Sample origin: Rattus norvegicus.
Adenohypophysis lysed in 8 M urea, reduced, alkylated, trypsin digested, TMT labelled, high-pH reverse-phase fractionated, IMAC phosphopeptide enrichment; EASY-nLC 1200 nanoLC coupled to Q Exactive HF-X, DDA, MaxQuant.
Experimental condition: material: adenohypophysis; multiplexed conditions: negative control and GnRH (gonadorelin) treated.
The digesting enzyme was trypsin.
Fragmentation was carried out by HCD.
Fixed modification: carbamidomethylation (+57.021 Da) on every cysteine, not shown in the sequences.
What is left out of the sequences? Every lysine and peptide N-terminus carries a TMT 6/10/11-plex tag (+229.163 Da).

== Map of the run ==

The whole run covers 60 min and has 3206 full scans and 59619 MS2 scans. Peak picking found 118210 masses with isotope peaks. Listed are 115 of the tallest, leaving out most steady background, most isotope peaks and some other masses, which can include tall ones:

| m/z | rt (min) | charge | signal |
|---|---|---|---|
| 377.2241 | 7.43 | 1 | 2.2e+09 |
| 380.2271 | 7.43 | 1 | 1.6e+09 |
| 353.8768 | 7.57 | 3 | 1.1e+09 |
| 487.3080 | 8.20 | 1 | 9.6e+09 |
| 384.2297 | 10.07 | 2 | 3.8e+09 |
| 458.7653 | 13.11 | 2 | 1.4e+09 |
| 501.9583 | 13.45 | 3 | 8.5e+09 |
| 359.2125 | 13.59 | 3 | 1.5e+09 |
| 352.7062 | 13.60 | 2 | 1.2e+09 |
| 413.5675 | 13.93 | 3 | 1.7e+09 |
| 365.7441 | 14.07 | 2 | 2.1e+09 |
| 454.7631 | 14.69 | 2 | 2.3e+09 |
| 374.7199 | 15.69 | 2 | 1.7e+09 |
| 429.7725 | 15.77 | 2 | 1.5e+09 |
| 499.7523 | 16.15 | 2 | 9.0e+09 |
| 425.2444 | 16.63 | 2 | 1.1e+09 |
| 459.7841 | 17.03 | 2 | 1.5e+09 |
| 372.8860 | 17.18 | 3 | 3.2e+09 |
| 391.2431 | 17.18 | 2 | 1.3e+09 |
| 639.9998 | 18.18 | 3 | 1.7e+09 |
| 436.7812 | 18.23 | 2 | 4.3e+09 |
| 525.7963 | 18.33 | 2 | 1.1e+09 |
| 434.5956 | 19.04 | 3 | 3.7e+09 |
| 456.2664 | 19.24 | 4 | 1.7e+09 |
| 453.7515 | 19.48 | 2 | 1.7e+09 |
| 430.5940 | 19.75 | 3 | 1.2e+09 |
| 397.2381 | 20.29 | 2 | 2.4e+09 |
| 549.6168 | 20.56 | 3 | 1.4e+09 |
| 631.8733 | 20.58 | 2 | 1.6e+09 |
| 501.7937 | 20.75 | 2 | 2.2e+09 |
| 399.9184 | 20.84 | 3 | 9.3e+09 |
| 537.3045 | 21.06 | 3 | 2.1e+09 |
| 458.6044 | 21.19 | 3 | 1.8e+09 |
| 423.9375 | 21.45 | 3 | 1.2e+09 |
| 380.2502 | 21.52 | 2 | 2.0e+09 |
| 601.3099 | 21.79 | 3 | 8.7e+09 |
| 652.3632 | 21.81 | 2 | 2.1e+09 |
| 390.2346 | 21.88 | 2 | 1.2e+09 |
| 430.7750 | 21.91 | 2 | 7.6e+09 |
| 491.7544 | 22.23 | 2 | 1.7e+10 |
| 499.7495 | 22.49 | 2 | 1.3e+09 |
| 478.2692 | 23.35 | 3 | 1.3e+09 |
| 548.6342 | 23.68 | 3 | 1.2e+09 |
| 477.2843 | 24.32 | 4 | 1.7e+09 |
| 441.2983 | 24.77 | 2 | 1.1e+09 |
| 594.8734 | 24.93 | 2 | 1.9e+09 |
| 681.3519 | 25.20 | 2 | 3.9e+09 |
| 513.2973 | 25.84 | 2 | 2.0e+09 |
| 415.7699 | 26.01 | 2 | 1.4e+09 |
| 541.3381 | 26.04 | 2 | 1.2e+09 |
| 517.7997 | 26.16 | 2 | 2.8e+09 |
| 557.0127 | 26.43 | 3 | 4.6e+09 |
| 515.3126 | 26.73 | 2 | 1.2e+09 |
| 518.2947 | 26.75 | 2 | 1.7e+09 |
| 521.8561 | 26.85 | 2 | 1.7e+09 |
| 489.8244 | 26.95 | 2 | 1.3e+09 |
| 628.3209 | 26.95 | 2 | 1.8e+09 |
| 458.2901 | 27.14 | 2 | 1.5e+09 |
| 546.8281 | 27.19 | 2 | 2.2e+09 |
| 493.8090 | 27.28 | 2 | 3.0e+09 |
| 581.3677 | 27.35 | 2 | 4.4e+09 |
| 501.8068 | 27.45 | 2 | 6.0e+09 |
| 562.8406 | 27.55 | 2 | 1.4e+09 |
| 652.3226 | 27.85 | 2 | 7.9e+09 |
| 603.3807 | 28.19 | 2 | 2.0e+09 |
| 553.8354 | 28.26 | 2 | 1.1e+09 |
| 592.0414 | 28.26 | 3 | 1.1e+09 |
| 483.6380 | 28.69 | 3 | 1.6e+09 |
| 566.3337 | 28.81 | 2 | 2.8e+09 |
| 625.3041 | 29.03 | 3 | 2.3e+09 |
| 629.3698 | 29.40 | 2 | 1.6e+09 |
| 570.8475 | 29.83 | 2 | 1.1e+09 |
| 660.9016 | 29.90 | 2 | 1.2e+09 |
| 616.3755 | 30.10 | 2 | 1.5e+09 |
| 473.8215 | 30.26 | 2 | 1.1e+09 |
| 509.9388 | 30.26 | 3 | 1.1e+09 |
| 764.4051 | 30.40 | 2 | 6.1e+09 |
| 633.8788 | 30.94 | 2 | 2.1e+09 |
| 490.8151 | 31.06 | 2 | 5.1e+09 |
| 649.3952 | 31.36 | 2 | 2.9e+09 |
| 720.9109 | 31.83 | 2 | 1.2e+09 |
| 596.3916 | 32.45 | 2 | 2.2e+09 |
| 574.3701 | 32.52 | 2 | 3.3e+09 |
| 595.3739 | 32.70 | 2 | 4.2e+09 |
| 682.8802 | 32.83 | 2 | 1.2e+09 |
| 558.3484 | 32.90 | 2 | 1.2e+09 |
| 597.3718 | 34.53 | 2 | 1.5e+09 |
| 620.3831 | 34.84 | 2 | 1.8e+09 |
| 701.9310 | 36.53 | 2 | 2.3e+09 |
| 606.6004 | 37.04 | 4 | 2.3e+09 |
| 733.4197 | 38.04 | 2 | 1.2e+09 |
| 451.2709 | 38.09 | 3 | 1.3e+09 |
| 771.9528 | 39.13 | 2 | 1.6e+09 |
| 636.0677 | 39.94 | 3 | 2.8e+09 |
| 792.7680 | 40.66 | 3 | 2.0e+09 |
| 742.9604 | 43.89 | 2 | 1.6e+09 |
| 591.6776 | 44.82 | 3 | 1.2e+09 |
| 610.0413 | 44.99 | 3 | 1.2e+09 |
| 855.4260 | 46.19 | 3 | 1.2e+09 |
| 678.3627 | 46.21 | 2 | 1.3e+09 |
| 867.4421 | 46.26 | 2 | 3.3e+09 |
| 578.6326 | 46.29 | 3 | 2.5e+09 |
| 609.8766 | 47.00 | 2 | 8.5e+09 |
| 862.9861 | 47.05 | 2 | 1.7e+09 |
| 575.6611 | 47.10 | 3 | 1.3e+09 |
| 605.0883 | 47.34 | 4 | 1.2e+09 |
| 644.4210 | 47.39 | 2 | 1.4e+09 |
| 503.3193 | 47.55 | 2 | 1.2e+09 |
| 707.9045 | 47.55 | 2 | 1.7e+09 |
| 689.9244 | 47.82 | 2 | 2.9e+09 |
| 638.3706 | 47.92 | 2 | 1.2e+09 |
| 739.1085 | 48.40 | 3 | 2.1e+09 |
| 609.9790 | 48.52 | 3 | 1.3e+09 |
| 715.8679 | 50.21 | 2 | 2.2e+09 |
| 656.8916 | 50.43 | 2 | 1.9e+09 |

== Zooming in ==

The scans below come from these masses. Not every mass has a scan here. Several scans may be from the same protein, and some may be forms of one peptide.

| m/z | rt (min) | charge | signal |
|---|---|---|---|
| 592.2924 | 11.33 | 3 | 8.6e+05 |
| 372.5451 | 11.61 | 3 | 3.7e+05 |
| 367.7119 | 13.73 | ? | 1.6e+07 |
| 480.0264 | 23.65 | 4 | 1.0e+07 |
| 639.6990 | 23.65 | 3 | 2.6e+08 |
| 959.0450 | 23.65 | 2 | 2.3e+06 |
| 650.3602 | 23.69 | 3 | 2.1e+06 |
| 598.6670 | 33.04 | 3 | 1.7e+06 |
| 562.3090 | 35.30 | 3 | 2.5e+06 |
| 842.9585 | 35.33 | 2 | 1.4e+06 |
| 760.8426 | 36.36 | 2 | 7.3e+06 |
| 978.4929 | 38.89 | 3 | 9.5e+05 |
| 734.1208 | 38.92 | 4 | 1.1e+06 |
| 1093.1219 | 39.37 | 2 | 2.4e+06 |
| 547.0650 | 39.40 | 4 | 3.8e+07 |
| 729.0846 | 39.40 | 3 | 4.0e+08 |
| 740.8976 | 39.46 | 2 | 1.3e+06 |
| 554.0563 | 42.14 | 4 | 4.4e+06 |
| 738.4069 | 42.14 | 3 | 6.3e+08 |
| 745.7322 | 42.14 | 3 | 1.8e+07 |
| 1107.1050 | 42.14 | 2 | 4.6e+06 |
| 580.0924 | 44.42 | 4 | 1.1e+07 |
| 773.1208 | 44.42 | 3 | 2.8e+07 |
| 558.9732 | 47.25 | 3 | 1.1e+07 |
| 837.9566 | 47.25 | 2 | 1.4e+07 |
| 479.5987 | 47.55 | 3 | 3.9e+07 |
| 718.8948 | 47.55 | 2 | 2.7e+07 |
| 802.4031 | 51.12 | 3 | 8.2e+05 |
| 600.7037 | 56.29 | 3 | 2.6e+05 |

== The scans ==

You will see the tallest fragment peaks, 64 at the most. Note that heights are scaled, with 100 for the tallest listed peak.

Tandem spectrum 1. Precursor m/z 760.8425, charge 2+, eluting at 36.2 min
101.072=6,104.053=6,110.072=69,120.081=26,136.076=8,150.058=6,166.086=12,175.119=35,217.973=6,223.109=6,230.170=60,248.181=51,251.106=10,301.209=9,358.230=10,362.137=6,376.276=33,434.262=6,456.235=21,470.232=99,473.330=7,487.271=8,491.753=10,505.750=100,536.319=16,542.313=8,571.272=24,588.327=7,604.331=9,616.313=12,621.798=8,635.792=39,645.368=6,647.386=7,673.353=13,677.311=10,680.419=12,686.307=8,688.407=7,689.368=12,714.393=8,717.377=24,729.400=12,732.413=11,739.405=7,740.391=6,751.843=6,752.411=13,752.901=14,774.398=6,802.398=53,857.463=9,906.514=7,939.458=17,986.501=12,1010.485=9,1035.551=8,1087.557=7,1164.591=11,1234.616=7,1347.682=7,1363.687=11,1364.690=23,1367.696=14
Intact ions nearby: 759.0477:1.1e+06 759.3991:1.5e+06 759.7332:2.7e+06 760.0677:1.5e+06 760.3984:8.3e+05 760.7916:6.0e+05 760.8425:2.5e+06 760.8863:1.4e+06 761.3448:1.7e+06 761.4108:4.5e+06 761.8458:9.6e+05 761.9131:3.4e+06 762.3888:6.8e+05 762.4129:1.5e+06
Marked peaks:
150.058 y1 +M
251.106 y2 +T
542.313 b3 +PSQ
673.353 b4 +M
802.398 b5 +E
939.458 b6 +H
470.232 b6 2+
1010.485 b7 +A
505.750 b7 2+
571.272 b8 2+ +M
635.792 b9 2+ +E
686.307 b10 2+ +T
362.137 y3-H2O
677.311 b10-H2O 2+
774.398 a5
751.843 precursor-H2O 2+
101.072 immonium Q
104.053 immonium M
110.072 immonium H
230.170 cleaved tag
Plausible peptides:
- PSQMEHAMETM	99%
Source protein: Protein S100-A10 (S100a10, P05943)

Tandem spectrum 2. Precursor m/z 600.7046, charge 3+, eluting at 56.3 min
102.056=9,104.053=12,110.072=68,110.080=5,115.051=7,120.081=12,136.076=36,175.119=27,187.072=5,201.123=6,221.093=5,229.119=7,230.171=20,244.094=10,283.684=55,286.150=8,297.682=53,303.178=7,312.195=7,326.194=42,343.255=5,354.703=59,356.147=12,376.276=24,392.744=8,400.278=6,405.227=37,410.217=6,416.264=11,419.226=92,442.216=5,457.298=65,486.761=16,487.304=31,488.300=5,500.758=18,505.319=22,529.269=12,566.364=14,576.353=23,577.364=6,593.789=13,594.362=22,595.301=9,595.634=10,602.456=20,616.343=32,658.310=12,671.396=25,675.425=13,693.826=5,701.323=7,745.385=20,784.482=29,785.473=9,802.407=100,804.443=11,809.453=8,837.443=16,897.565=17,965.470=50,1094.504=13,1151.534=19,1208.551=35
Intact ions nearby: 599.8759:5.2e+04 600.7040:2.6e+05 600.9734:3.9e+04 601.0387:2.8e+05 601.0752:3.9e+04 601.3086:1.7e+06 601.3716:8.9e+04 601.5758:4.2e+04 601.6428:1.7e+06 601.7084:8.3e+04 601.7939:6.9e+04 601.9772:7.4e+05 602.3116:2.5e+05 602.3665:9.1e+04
Marked peaks:
376.276 y1 +K
505.319 y2 +E
576.353 y3 +A
675.425 y4 +V
671.396 b4
784.482 b5 +L
897.565 b6 +L
487.304 y2-H2O
488.300 y2-NH3
102.056 immonium E
230.171 cleaved tag
Plausible peptides:
- ELAQLLVEVAEK	90%
Source protein: Apolipoprotein N (Apon, A6KSB3)
Likely co-fragmented peptide: IGGHGGEYGEEALQR/3 at m/z 601.31, with y1 175.119, y2 303.178, b2 400.278, y3 416.264, b3 457.298, b4 594.362, y5 616.343, y6 745.385, y7 802.407, b7 837.443, y8 965.470, y10 1151.534, y11 1208.551

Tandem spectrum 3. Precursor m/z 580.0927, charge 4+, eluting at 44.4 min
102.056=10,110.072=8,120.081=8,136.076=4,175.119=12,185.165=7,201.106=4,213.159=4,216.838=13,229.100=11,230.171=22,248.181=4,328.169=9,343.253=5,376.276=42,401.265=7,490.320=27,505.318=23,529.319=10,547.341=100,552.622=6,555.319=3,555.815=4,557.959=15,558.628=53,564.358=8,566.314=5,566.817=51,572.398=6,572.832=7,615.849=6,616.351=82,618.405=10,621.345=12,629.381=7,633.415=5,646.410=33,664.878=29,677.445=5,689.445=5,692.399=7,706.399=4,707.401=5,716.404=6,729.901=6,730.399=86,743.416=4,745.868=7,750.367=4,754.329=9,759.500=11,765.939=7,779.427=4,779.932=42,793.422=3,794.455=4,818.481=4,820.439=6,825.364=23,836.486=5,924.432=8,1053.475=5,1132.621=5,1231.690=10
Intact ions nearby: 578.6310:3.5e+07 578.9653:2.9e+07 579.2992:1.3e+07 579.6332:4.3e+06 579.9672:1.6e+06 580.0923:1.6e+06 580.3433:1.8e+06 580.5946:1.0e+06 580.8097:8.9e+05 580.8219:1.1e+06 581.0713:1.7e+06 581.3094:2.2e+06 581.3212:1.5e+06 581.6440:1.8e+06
Marked peaks:
376.276 y1 +K
490.320 y2 +N
547.341 y3 +G
646.410 y4 +V
759.500 y5 +L
401.265 b3 2+ +VKD
1132.621 b6 +SED
566.817 b6 2+
1231.690 b7 +V
616.351 b7 2+
664.878 b8 2+ +P
730.399 b9 2+ +M
779.932 b10 2+ +V
629.381 y4-NH3
706.399 y11-H2O 2+
185.165 internal VL-CO
201.106 internal PM-CO
213.159 internal VL
229.100 internal PM
328.169 internal VPM
102.056 immonium E
230.171 cleaved tag
Plausible peptides:
- VKDSEDVPMVLVGNK	99%
Source protein: GTPase KRas (Kras, P08644)

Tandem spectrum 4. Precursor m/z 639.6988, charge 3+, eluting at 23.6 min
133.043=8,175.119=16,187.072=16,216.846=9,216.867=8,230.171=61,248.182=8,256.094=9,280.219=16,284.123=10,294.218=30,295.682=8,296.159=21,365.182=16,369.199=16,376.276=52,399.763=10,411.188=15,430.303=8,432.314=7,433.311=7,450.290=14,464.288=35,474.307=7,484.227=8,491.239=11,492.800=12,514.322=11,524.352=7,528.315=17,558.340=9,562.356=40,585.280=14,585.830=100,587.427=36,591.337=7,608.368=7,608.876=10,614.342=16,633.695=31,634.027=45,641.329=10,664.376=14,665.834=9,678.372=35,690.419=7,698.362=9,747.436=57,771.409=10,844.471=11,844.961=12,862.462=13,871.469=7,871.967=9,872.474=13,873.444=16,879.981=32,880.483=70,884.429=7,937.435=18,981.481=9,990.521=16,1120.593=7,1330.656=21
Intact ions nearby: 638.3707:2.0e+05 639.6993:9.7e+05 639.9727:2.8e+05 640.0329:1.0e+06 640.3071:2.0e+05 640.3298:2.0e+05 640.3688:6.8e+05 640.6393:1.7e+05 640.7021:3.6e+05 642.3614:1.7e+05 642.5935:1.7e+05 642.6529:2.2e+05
Marked peaks:
376.276 y1 +K
562.356 y2 +W
690.419 y3 +Q
747.436 y4 +G
862.462 y5 +D
990.521 y7 +GA
1330.656 y10 +PNE
665.834 y10 2+
587.427 b1 +K
294.218 b1 2+
399.763 b3 2+ +PN
464.288 b4 2+ +E
492.800 b5 2+ +G
528.315 b6 2+ +A
585.830 b7 2+ +D
614.342 b8 2+ +G
678.372 b9 2+ +Q
771.409 b10 2+ +W
633.695 precursor-H2O 3+
634.027 precursor-NH3 3+
187.072 internal EG
230.171 cleaved tag
Plausible peptides:
- KPNEGADGQWK	99%
Source protein: SERPINE1 mRNA-binding protein 1 (Serbp1, Q6AXS5)

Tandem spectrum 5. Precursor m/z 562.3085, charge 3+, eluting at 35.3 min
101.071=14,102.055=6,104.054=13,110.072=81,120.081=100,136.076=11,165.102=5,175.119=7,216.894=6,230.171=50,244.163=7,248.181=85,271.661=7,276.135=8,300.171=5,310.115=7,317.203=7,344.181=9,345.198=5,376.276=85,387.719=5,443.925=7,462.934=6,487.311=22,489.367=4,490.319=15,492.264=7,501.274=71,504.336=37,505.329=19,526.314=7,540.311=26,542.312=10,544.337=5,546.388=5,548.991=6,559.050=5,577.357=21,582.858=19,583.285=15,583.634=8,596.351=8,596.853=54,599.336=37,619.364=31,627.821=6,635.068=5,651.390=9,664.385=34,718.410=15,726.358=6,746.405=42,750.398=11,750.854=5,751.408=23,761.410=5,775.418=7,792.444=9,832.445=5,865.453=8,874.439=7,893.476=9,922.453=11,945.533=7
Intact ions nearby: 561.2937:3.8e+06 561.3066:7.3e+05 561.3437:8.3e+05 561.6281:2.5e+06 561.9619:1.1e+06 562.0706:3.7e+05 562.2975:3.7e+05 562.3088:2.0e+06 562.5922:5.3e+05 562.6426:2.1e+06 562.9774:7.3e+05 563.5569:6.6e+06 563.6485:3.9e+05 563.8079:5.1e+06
Marked peaks:
376.276 y1 +K
490.319 y2 +N
577.357 y3 +S
664.385 y4 +S
792.444 y5 +Q
317.203 b1 +S
542.312 b3 +PQ
599.336 b4 +G
746.405 b5 +F
893.476 b6 +F
775.418 y5-NH3
387.719 y5-H2O 2+
627.821 y9-NH3 2+
718.410 a5
101.071 immonium Q
120.081 immonium F
230.171 cleaved tag
Plausible peptides:
- SPQGFFQSSNK	99%
Source protein: Nuclear transcription factor, X-box binding 1 (Nfx1, A0ABK0M1C8)

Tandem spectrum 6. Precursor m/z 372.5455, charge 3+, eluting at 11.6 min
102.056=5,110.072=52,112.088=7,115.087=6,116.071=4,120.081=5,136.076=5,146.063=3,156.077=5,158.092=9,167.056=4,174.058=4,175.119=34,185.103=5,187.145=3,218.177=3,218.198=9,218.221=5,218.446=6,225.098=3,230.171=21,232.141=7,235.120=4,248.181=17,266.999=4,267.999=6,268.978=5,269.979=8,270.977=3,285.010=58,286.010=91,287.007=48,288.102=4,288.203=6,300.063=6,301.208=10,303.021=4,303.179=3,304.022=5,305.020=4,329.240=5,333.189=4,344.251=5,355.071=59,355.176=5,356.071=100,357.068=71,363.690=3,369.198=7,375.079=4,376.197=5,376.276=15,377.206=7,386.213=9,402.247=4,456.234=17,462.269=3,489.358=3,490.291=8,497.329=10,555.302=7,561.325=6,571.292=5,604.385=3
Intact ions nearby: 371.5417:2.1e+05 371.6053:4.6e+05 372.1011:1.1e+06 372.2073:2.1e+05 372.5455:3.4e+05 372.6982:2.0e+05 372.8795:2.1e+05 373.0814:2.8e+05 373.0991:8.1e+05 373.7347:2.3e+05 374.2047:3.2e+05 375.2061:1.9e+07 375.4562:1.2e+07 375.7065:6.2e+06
Marked peaks:
175.119 y1 +R
232.141 y2 +G
369.198 y3 +H
185.103 y3 2+
456.234 y4 +S
555.302 y5 +V
377.206 b1 +M(+15.99)
490.291 b2 +L
561.325 b3 +A
158.092 y1-NH3
497.329 b3-CH4SO
110.072 immonium H
112.088 immonium R-NH3
230.171 cleaved tag
Plausible peptides:
- M(+15.99)LAVSHGR	99%
Source protein: KN motif and ankyrin repeat domain-containing protein 2 (Kank2, D3ZD05)

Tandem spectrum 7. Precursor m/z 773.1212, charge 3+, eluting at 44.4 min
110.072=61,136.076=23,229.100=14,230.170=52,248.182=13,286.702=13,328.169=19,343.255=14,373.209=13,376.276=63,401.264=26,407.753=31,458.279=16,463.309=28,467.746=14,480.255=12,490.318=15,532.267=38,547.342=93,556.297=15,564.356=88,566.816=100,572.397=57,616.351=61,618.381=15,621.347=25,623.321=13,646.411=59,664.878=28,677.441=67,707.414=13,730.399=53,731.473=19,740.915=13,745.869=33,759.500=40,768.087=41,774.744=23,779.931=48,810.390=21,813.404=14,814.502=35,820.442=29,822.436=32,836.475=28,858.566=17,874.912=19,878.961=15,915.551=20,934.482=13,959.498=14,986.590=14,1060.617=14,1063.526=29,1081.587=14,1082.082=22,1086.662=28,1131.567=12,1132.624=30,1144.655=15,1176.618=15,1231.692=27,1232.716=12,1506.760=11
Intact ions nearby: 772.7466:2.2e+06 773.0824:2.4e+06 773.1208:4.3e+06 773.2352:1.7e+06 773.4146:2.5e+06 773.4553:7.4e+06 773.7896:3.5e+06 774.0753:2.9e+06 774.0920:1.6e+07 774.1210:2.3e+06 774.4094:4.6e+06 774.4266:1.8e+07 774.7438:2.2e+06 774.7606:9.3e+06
The same neutral mass as scan 3, at another charge and at about the same time. Recurring here: scan 3's b8 2+, b9 2+, b10 2+, y1, y2, y3, y4 and y5.
Marked peaks:
376.276 y1 +K
490.318 y2 +N
547.342 y3 +G
646.411 y4 +V
759.500 y5 +L
858.566 y6 +V
1086.662 y8 +PM
401.264 b3 2+ +VKD
1132.624 b6 +SED
566.816 b6 2+
1231.692 b7 +V
616.351 b7 2+
664.878 b8 2+ +P
730.399 b9 2+ +M
779.931 b10 2+ +V
836.475 b11 2+ +L
328.169 internal VPM
230.170 cleaved tag
Plausible peptides:
- VKDSEDVPMVLVGNK	99%
Source protein: GTPase KRas (Kras, P08644)

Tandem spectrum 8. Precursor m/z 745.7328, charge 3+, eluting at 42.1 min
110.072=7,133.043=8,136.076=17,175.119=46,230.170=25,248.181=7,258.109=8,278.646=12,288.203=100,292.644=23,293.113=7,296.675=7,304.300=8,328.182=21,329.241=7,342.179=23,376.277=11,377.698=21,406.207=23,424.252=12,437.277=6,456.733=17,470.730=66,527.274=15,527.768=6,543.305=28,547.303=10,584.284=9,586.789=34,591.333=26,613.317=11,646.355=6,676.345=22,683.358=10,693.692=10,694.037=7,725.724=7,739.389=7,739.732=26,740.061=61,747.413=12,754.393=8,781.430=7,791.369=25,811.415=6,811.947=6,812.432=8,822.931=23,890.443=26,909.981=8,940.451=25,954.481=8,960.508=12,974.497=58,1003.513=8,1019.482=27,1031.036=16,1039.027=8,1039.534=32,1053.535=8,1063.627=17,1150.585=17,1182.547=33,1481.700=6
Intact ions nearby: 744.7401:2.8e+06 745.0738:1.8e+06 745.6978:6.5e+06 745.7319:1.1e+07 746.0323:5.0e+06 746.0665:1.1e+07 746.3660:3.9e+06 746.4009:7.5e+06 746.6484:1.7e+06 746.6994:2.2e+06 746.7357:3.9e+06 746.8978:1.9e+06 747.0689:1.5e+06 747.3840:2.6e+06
Marked peaks:
175.119 y1 +R
288.203 y2 +L
646.355 y6
1150.585 y11
822.931 y13 2+ +KD(+21.98)
329.241 b1 +V
591.333 b3 +FD
543.305 b5 2+ +KD(+21.98)
909.981 b13 2+
974.497 b14 2+ +E
1031.036 b15 2+ +L
739.732 precursor-H2O 3+
740.061 precursor-NH3 3+
136.076 immonium Y
230.170 cleaved tag
Plausible peptides:
- VFDKDGNGYISAAELR with a sodium ion in place of a proton (+21.982 Da) (unlocalised)	40%
Source protein: Calmodulin-1 (Calm1, P0DP29), if the peptide is right

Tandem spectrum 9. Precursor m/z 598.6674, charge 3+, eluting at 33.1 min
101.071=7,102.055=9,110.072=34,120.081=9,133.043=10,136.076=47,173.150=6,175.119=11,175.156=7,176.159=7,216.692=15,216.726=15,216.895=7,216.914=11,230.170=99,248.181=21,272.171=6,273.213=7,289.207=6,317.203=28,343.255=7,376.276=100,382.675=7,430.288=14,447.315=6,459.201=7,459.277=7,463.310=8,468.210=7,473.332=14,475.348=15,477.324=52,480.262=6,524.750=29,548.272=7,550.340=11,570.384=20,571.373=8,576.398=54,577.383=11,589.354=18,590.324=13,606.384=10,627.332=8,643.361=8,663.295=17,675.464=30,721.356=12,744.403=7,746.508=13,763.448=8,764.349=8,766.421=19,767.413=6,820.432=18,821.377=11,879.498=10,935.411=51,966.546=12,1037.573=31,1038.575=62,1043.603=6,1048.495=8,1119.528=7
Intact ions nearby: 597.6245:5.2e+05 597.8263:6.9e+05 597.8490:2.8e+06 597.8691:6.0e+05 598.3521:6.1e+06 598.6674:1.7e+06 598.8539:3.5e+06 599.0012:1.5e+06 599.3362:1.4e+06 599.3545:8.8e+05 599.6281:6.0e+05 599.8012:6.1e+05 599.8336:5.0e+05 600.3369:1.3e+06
Marked peaks:
376.276 y1 +K
477.324 y2 +T
576.398 y3 +V
675.464 y4 +V
746.508 y5 +A
430.288 y6 2+ +L
317.203 b1 +S
548.272 b3 +AC
663.295 b4 +D
764.349 b5 +T
821.377 b6 +G
935.411 b7 +N
1048.495 b8 +L
1119.528 b9 +A
289.207 a1
133.043 immonium C(cam)
230.170 cleaved tag
Plausible peptides:
- SACDTGNLAVVTK	99%
Source protein: Nuclear transcription factor, X-box binding 1 (Nfx1, A0ABK0M1C8)

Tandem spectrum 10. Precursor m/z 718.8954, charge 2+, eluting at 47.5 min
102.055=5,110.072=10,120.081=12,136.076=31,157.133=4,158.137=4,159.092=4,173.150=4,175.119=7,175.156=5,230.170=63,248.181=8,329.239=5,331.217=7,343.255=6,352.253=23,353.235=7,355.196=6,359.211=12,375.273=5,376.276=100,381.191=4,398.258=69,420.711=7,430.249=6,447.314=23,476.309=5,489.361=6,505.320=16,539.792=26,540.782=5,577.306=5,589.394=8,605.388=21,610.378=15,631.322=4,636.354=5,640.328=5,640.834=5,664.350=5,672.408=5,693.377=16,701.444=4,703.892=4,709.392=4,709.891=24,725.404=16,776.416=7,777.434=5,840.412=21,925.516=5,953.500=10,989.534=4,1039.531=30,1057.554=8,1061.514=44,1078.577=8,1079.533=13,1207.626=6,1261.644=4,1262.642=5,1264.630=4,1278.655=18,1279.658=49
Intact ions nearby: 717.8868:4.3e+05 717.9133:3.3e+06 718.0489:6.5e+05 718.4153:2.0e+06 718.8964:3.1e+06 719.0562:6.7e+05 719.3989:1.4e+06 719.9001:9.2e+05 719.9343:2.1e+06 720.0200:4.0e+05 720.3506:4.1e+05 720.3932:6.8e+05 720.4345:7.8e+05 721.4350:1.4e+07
Marked peaks:
376.276 y1 +K
1078.577 y7
539.792 y7 2+
359.211 b1 +E
430.249 b2 +A
664.350 b4 +FS
777.434 b5 +L
1061.514 b7 +FD(+21.98)
989.534 y6-H2O
331.217 a1
636.354 a4
709.891 precursor-H2O 2+
102.055 immonium E
120.081 immonium F
230.170 cleaved tag
Plausible peptides:
- EAFSLFDK with a sodium ion in place of a proton (+21.982 Da); the site is not settled	90%
Source protein: Calmodulin-1 (Calm1, P0DP29) (or a close relative)

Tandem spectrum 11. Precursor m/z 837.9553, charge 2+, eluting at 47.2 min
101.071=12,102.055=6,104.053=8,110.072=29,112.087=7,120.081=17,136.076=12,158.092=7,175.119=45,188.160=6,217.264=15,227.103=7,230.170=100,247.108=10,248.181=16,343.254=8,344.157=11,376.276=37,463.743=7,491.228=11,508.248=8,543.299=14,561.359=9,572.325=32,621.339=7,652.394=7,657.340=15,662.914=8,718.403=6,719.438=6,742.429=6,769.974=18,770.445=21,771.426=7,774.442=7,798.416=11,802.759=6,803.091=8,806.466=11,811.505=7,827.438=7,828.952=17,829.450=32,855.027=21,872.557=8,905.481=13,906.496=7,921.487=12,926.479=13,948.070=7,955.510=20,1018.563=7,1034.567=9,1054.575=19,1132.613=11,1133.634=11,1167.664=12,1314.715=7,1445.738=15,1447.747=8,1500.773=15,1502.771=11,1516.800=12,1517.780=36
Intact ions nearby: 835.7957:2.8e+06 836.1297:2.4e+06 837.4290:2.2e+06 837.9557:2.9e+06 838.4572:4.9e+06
Marked peaks:
175.119 y1 +R
508.248 y4 +FGE
621.339 y5 +L
905.481 y8 +GQV
1018.563 y9 +L
1132.613 y10 +N
543.299 b3 +PSE
657.340 b4 +N
827.438 b6 +LG
955.510 b7 +Q
1054.575 b8 +V
1167.664 b9 +L
1314.715 b10 +F
1500.773 b12 +GE
158.092 y1-NH3
344.157 y3-NH3
491.228 y4-NH3
828.952 precursor-H2O 2+
829.450 precursor-NH3 2+
101.071 immonium Q
102.055 immonium E
112.087 immonium R-NH3
120.081 immonium F
230.170 cleaved tag
Plausible peptides:
- PSENLGQVLFGER	99%
Source protein: Transmembrane 9 superfamily member 2 (Tm9sf2, Q66HG5)

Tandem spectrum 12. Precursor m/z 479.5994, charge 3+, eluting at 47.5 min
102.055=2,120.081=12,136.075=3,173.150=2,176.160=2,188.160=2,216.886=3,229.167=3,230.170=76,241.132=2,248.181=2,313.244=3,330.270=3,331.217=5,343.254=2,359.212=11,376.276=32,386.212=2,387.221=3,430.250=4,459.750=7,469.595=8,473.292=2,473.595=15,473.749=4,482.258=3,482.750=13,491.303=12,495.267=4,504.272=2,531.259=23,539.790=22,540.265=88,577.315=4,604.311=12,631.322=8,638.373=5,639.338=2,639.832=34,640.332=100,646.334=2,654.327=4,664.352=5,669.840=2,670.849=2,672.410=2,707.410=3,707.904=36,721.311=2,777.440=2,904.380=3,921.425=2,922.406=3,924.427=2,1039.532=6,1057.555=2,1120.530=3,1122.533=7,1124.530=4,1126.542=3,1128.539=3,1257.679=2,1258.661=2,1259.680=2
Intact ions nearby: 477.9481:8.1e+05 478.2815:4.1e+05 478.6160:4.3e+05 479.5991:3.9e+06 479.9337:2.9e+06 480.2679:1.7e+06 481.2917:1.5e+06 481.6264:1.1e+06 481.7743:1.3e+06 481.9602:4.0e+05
Same neutral mass as scan 10, at another charge and at about the same time. Shared peaks include that scan's b1, b2, b4, b5, y1 and y7 2+.
Marked peaks:
376.276 y1 +K
387.221 y4 2+ +LFD(+21.98)
504.272 y6 2+ +FS
539.790 y7 2+ +A
359.212 b1 +E
430.250 b2 +A
577.315 b3 +F
664.352 b4 +S
777.440 b5 +L
646.334 b4-H2O
331.217 a1
473.595 precursor-H2O 3+
102.055 immonium E
120.081 immonium F
230.170 cleaved tag
Plausible peptides:
- EAFSLFDK, carrying a sodium ion in place of a proton (+21.982 Da) at an undetermined site	90%
Source protein: Calmodulin-1 (Calm1, P0DP29) (or a close relative)

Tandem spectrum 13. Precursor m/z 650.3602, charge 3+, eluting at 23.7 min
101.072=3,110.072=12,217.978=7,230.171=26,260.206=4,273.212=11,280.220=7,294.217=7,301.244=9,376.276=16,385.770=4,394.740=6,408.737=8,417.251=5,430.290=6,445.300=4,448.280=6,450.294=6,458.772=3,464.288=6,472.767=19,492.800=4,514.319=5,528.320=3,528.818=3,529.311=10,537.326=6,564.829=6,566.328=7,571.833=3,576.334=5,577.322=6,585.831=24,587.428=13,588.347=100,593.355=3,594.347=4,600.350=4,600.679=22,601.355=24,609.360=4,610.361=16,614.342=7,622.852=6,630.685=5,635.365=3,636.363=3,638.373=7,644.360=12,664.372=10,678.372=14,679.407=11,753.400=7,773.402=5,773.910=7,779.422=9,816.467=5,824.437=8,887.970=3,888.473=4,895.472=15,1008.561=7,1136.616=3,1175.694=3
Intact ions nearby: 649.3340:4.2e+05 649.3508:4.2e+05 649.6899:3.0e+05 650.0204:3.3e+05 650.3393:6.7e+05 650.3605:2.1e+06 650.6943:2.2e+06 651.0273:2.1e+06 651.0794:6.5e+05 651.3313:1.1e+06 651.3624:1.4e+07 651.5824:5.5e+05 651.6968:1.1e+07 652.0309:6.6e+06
Compared with scan 4, the neutral mass is about 31.98 Da heavier. Recurring here: that scan's b1 2+, b4 2+, b5 2+, b6 2+, b7 2+, b8 2+, b9 2+ and y1. Shifted by that mass: that scan's y2 to 594.347, y4 to 779.422.
Marked peaks:
376.276 y1 +K
594.347 y2 +W(+31.99)
779.422 y4 +GQ
587.428 b1 +K
294.217 b1 2+
464.288 b4 2+ +PNE
492.800 b5 2+ +G
528.320 b6 2+ +A
585.831 b7 2+ +D
614.342 b8 2+ +G
678.372 b9 2+ +Q
576.334 y2-H2O
577.322 y2-NH3
644.360 precursor-H2O 3+
101.072 immonium Q
230.171 cleaved tag
528.818 b6 2+ 13C
Plausible peptides:
- KPNEGADGQW(+31.99)K	90%
Source protein: SERPINE1 mRNA-binding protein 1 (Serbp1, Q6AXS5)

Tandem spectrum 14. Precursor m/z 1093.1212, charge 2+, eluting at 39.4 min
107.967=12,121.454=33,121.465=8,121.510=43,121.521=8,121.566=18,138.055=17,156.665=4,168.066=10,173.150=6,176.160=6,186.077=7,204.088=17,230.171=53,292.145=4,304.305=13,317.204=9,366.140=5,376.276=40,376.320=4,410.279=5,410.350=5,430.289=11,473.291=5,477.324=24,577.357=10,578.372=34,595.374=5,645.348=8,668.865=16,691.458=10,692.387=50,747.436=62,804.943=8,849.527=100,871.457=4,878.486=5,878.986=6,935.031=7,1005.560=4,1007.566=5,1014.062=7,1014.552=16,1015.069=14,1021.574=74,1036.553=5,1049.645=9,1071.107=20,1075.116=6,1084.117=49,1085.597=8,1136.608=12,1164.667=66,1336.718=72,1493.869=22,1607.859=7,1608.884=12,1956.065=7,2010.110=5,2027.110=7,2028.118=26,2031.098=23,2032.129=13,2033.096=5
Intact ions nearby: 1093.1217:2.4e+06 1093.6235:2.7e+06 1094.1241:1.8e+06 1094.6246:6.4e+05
Marked peaks:
376.276 y1 +K
477.324 y2 +T
578.372 y3 +T
691.458 y4 +I
849.527 y6 +GT
1021.574 y8 +GD
1136.608 y9 +D
1493.869 y10 +K
747.436 y10 2+
1608.884 y11 +D
804.943 y11 2+
878.486 y12 2+ +F
935.031 y13 2+ +L
317.204 b1 +S
430.289 b2 +L
577.357 b3 +F
692.387 b4 +D
1049.645 b5 +K
1164.667 b6 +D
1336.718 b8 +GD
668.865 b8 2+
1607.859 b11 +GTI
1084.117 precursor-H2O 2+
473.291 internal DK
645.348 internal DKDG
230.171 cleaved tag
878.986 y12 2+ 13C
Plausible peptides:
- SLFDKDGDGTITTK	99%
Source protein: Calmodulin-1 (Calm1, P0DP29)

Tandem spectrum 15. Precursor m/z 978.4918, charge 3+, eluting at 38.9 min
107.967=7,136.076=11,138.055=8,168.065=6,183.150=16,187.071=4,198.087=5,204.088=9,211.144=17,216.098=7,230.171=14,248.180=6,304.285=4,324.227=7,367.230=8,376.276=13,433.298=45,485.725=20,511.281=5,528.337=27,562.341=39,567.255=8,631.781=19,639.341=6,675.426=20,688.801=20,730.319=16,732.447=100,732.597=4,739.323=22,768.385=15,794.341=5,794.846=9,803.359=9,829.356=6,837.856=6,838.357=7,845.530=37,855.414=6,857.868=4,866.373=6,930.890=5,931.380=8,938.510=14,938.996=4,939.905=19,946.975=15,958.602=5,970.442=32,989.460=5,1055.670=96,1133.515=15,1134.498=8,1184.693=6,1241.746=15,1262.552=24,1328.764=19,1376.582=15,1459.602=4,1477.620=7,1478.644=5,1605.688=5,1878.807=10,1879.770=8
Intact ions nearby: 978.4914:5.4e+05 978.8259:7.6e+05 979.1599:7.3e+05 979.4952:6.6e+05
Marked peaks:
376.276 y1 +K
433.298 y2 +G
562.341 y3 +E
675.426 y4 +L
732.447 y5 +G
845.530 y6 +L
958.602 y7 +L
1055.670 y8 +P
528.337 y8 2+
1241.746 y10 +GE
1328.764 y11 +S
367.230 b1 +H
511.281 b3 +GS
639.341 b5 +GA
768.385 b6 +E
855.414 b7 +S
970.442 b8 +D
485.725 b8 2+
1133.515 b9 +Y
567.255 b9 2+
1262.552 b10 +E
631.781 b10 2+
1376.582 b11 +N
688.801 b11 2+
739.323 b12 2+ +T
1605.688 b13 +Q
803.359 b13 2+
1878.807 b16 +SGE
939.905 b16 2+
730.319 b12-H2O 2+
794.341 b13-H2O 2+
794.846 b13-NH3 2+
837.856 b14-H2O 2+
838.357 b14-NH3 2+
866.373 b15-H2O 2+
930.890 b16-H2O 2+
931.380 b16-NH3 2+
183.150 internal PL-CO
187.071 internal GE
198.087 internal NT-H2O
211.144 internal PL
216.098 internal NT
324.227 internal PLL
136.076 immonium Y
230.171 cleaved tag
Plausible peptides:
- HGSGAESDYENTQSGEPLLGLEGK	99%
Source protein: ARF GTPase-activating protein GIT1 (Git1, Q9Z272)

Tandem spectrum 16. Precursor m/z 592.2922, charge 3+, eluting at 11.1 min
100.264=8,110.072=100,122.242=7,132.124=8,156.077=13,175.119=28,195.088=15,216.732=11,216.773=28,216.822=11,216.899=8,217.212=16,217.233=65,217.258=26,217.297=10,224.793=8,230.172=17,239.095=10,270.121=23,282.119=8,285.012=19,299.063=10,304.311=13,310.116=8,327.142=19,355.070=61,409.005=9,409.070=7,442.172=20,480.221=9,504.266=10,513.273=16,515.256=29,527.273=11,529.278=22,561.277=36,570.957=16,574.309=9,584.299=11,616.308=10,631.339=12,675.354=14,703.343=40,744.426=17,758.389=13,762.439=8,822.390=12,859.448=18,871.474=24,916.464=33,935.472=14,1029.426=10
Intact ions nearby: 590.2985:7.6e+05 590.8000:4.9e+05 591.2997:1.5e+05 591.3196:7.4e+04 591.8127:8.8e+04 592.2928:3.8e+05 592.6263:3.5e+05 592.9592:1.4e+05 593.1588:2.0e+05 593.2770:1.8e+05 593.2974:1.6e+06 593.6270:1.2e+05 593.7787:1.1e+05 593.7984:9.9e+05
Marked peaks:
175.119 y1 +R
515.256 y5
616.308 y6 +T
703.343 y7 +S
675.354 b4
822.390 b5 +M(+15.99)
935.472 b6 +L
529.278 b3-NH3
758.389 b5-CH4SO
871.474 b6-CH4SO
570.957 precursor-CH4SO 3+
110.072 immonium H
230.172 cleaved tag
Plausible peptides:
- SQTEM(+15.99)LHSTPAGDR	99%
Source protein: Transmembrane protein 41B (Tmem41b, Q5FVN2)

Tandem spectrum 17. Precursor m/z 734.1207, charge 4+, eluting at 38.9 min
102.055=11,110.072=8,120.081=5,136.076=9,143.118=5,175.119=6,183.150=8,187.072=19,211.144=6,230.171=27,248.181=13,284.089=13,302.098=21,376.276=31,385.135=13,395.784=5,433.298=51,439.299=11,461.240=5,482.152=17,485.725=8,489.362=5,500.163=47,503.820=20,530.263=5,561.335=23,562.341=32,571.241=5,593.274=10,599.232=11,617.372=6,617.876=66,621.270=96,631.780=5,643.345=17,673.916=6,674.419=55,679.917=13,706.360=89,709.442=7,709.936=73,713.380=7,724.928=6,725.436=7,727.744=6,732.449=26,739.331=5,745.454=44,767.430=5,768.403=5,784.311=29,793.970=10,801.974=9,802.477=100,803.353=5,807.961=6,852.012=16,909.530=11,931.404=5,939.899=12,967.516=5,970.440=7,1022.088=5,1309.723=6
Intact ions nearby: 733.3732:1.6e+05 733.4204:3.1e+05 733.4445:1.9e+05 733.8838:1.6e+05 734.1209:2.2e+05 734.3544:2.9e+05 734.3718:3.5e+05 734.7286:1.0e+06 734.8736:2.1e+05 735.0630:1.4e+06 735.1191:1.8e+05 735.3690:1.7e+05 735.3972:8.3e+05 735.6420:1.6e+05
The same neutral mass as scan 15, in a different charge state and at about the same time. The peaks in common include that scan's b10 2+, b12 2+, b13 2+, b16 2+, y1, y2, y3 and y5.
Marked peaks:
376.276 y1 +K
433.298 y2 +G
562.341 y3 +E
732.449 y5 +GL
970.440 b8
485.725 b8 2+
631.780 b10 2+ +YE
739.331 b12 2+ +NT
803.353 b13 2+ +Q
939.899 b16 2+ +SGE
102.055 immonium E
110.072 immonium H
136.076 immonium Y
230.171 cleaved tag
Plausible peptides:
- HGSGAESDYENTQSGEPLLGLEGK	90%
Source protein: ARF GTPase-activating protein GIT1 (Git1, Q9Z272)

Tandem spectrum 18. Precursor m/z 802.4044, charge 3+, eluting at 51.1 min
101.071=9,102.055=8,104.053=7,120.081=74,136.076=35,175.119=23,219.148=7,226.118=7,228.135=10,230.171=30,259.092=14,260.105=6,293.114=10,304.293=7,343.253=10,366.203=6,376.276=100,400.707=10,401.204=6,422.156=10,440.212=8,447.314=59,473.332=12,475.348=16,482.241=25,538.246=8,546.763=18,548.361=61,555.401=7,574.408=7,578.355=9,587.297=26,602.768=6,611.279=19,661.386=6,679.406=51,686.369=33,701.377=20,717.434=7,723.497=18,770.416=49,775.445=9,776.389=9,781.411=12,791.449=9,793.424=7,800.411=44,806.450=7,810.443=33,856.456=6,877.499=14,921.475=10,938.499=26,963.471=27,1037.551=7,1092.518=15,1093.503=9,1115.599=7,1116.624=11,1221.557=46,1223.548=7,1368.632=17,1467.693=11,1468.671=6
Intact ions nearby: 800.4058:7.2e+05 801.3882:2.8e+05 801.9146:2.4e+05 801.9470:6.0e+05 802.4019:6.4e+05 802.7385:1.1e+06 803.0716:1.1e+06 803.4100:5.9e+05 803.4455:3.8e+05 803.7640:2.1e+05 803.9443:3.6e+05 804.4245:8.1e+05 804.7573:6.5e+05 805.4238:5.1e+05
Marked peaks:
376.276 y1 +K
447.314 y2 +A
548.361 y3 +T
679.406 y4 +M
810.443 y5 +M
938.499 y6 +Q
587.297 b4
686.369 b5 +V
800.411 b6 +N
963.471 b7 +Y
1092.518 b8 +E
1221.557 b9 +E
1368.632 b10 +F
1467.693 b11 +V
661.386 y4-H2O
921.475 y6-NH3
228.135 internal QV
259.092 internal EE
260.105 internal QM
293.114 internal YE
422.156 internal YEE
101.071 immonium Q
102.055 immonium E
104.053 immonium M
120.081 immonium F
136.076 immonium Y
230.171 cleaved tag
Plausible peptides:
- GDGQVNYEEFVQMMTAK	99%
Source protein: Calmodulin-1 (Calm1, P0DP29)

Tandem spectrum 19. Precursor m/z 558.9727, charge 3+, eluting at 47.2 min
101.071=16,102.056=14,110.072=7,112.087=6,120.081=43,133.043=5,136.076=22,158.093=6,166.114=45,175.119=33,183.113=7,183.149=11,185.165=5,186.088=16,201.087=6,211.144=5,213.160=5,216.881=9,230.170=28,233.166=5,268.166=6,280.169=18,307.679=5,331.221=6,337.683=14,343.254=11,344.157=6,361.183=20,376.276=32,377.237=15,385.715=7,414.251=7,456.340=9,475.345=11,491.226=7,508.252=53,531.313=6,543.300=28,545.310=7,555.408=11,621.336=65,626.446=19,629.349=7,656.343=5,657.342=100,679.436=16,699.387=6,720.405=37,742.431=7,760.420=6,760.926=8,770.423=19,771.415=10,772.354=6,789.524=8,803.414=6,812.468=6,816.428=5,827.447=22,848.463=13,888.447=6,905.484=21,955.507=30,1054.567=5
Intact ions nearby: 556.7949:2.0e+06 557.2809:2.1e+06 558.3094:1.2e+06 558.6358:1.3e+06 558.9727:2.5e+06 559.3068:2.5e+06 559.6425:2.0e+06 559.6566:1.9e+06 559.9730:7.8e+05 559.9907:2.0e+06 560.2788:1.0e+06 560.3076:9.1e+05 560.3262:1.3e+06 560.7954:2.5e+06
The same neutral mass as scan 11, in a different charge state and at about the same time. Recurring here: that scan's b4, b6, b7, b8, y1, y4, y5 and y8.
Marked peaks:
175.119 y1 +R
361.183 y3 +GE
508.252 y4 +F
621.336 y5 +L
720.405 y6 +V
848.463 y7 +Q
905.484 y8 +G
414.251 b2 +PS
543.300 b3 +E
657.342 b4 +N
770.423 b5 +L
827.447 b6 +G
955.507 b7 +Q
1054.567 b8 +V
158.093 y1-NH3
344.157 y3-NH3
491.226 y4-NH3
629.349 a4
742.431 a5
185.165 internal VL-CO
186.088 internal GQ
213.160 internal VL
101.071 immonium Q
102.056 immonium E
112.087 immonium R-NH3
120.081 immonium F
230.170 cleaved tag
Plausible peptides:
- PSENLGQVLFGER	99%
Source protein: Transmembrane 9 superfamily member 2 (Tm9sf2, Q66HG5)

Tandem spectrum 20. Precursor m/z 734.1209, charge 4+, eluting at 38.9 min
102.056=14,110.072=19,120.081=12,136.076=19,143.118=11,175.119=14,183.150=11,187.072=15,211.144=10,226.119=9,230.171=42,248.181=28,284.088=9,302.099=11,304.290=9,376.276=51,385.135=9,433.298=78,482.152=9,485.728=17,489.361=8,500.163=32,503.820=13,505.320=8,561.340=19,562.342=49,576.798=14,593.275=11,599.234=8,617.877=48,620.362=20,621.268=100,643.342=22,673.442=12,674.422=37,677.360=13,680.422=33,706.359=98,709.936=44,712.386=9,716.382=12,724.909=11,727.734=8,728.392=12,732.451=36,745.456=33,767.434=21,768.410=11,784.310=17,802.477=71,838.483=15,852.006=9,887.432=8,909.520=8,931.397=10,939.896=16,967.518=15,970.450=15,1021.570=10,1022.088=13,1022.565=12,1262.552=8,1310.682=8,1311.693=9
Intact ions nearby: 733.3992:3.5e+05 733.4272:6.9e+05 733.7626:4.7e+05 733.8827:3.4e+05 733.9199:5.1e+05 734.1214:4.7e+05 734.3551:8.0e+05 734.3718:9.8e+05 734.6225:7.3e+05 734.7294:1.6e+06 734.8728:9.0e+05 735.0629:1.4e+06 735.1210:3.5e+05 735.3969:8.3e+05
The same precursor as scan 17 and at about the same time. Recurring here: scan 17's b8, b8 2+, b16 2+, y1, y2, y3 and y5.
Marked peaks:
376.276 y1 +K
433.298 y2 +G
562.342 y3 +E
732.451 y5 +GL
970.450 b8
485.728 b8 2+
1262.552 b10 +YE
939.896 b16 2+
931.397 b16-NH3 2+
102.056 immonium E
110.072 immonium H
136.076 immonium Y
230.171 cleaved tag
Plausible peptides:
- HGSGAESDYENTQSGEPLLGLEGK	90%
Source protein: ARF GTPase-activating protein GIT1 (Git1, Q9Z272)

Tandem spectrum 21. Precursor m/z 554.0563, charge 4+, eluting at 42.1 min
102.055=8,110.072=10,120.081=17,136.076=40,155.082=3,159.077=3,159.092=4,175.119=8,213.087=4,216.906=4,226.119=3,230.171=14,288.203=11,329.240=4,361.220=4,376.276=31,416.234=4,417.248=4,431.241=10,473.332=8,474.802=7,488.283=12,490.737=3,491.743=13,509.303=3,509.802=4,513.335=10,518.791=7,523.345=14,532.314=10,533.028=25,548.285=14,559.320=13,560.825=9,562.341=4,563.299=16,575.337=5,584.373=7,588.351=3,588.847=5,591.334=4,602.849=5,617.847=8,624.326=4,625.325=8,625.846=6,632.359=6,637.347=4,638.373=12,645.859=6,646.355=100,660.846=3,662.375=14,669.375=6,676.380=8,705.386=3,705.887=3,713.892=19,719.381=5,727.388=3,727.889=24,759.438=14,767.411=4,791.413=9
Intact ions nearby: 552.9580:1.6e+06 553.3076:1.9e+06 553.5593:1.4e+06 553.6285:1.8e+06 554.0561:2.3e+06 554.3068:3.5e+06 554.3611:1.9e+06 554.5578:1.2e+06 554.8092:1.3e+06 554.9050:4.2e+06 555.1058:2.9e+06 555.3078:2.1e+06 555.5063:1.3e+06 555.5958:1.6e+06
Marked peaks:
175.119 y1 +R
288.203 y2 +L
417.248 y3 +E
488.283 y4 +A
559.320 y5 +A
646.355 y6 +S
759.438 y7 +I
329.240 b1 +V
591.334 b3 +FD
474.802 b4 2+ +K
532.314 b5 2+ +D
560.825 b6 2+ +G
617.847 b7 2+ +N
727.889 b9 2+ +GY
637.347 b8-H2O 2+
719.381 b9-NH3 2+
159.077 internal SA
102.055 immonium E
120.081 immonium F
136.076 immonium Y
230.171 cleaved tag
Plausible peptides:
- VFDKDGNGYISAAELR	99%
Source protein: Calmodulin-1 (Calm1, P0DP29)
Likely co-fragmented peptide: DAFVETEDFK/3 at m/z 553.63, with y1 376.276, b2 416.234, y2 523.345, y3 638.373, b4 662.375, y4 767.411, b5 791.413

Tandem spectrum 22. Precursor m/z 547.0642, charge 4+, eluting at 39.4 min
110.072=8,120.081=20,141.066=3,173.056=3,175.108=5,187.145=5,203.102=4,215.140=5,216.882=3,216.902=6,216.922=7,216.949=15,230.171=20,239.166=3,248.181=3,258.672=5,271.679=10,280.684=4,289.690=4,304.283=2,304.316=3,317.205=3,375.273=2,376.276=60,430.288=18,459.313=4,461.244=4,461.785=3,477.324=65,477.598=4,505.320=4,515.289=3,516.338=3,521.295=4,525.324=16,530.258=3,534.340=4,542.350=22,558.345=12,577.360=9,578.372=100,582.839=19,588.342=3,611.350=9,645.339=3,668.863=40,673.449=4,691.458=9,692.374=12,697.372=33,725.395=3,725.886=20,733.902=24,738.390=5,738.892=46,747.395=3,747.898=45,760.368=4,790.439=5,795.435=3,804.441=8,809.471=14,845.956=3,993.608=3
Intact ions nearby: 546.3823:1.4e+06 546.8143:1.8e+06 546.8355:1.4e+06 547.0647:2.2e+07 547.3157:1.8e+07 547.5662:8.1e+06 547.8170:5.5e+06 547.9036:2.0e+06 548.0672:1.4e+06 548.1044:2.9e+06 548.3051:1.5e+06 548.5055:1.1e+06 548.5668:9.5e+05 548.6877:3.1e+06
Same neutral mass as scan 14, in a different charge state and at about the same time. Recurring here: that scan's b1, b2, b3, b8 2+, y1, y2, y3 and y4.
Marked peaks:
376.276 y1 +K
477.324 y2 +T
239.166 y2 2+
578.372 y3 +T
289.690 y3 2+
691.458 y4 +I
317.205 b1 +S
430.288 b2 +L
577.360 b3 +F
525.324 b5 2+ +DK
582.839 b6 2+ +D
611.350 b7 2+ +G
668.863 b8 2+ +D
697.372 b9 2+ +G
747.898 b10 2+ +T
804.441 b11 2+ +I
459.313 y2-H2O
280.684 y3-H2O 2+
673.449 y4-H2O
738.892 b10-H2O 2+
795.435 b11-H2O 2+
845.956 b12-H2O 2+
173.056 internal DG
175.108 internal TT-CO
187.145 internal TI-CO
203.102 internal TT
215.140 internal TI
645.339 internal DKDG
120.081 immonium F
230.171 cleaved tag
Plausible peptides:
- SLFDKDGDGTITTK	99%
Source protein: Calmodulin-1 (Calm1, P0DP29)

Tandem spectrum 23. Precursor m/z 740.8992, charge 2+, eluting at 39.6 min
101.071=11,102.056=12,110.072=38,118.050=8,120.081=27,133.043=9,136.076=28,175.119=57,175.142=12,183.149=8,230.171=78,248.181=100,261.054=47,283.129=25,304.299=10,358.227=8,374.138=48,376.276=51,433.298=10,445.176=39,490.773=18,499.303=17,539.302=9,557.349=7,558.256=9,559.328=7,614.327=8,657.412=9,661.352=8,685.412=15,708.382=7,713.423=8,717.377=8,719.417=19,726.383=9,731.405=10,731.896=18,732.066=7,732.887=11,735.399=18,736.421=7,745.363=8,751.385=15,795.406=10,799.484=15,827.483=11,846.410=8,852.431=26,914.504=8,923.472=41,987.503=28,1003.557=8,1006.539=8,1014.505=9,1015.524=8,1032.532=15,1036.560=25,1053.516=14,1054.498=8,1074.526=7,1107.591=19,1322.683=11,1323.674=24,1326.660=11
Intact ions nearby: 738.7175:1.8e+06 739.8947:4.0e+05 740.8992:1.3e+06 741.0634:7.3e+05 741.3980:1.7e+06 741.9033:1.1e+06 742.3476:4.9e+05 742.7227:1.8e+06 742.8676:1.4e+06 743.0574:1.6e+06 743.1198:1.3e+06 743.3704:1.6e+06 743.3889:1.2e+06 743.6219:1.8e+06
Marked peaks:
175.119 y1 +R
736.421 y6
358.227 b1 +Q
745.363 b4 +EEE
846.410 b5 +T
719.417 y6-NH3
731.896 precursor-H2O 2+
101.071 immonium Q
102.056 immonium E
120.081 immonium F
230.171 cleaved tag
Plausible peptides:
- QEEETLSFIR	90%
Source protein: Exocyst complex component 7 (Exoc7, O54922)

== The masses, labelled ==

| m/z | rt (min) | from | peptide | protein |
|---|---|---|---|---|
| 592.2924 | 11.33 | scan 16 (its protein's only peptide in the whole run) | SQTEM(+15.99)LHSTPAGDR | Tmem41b (rests on one peptide) |
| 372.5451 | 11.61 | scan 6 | M(+15.99)LAVSHGR | Kank2 |
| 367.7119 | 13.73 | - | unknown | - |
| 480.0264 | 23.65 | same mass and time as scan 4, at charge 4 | KPNEGADGQWK | Serbp1 |
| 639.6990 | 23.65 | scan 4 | KPNEGADGQWK | Serbp1 |
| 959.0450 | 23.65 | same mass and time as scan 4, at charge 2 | KPNEGADGQWK | Serbp1 |
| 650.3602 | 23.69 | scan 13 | KPNEGADGQW(+31.99)K | Serbp1 |
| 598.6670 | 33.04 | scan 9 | SACDTGNLAVVTK | Nfx1 |
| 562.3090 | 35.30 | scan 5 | SPQGFFQSSNK | Nfx1 |
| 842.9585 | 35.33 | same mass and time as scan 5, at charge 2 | SPQGFFQSSNK | Nfx1 |
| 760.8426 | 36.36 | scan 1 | PSQMEHAMETM | S100a10 |
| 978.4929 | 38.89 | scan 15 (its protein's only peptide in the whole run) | HGSGAESDYENTQSGEPLLGLEGK | Git1 (rests on one peptide) |
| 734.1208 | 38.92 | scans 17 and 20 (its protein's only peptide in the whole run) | HGSGAESDYENTQSGEPLLGLEGK | Git1 (rests on one peptide) |
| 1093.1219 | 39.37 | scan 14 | SLFDKDGDGTITTK | Calm1 |
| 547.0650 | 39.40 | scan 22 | SLFDKDGDGTITTK | Calm1 |
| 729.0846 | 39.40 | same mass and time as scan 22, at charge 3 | SLFDKDGDGTITTK | Calm1 |
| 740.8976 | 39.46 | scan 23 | QEEETLSFIR | Exoc7 |
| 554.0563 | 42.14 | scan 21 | VFDKDGNGYISAAELR | Calm1 |
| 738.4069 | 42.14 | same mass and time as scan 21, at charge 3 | VFDKDGNGYISAAELR | Calm1 |
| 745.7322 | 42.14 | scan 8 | VFDKDGNGYISAAELR with a sodium ion in place of a proton (+21.982 Da) (unlocalised) (only a guess) | Calm1, if the peptide is right |
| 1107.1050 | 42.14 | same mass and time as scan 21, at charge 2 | VFDKDGNGYISAAELR | Calm1 |
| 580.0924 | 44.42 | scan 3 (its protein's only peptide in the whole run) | VKDSEDVPMVLVGNK | Kras (rests on one peptide) |
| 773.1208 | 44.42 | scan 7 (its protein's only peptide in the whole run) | VKDSEDVPMVLVGNK | Kras (rests on one peptide) |
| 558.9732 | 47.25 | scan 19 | PSENLGQVLFGER | Tm9sf2 |
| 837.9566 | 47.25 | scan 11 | PSENLGQVLFGER | Tm9sf2 |
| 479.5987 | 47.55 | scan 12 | EAFSLFDK with a sodium ion in place of a proton (+21.982 Da); the site is not settled | Calm1 (or a close relative) |
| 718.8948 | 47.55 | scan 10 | EAFSLFDK and a sodium ion in place of a proton (+21.982 Da), position not fixed by the fragments | Calm1 (or a close relative) |
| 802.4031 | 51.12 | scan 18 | GDGQVNYEEFVQMMTAK | Calm1 |
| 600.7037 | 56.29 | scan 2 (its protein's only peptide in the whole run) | ELAQLLVEVAEK | Apon (rests on one peptide) |

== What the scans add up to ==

- Scans 5 and 9: 2 peptides of Nuclear transcription factor, X-box binding 1 (Nfx1, A0ABK0M1C8). These scans cover residues 81-91 and 287-299 of its 1128 residues.
- Scans 10, 12, 14, 18, 21 and 22: 4 peptides of Calmodulin-1 (Calm1, P0DP29). These scans cover residues 15-31, 92-107 and 133-149 of its 149 residues. 1 of the peptides could also come from a close relative. Scan 8 may belong here too.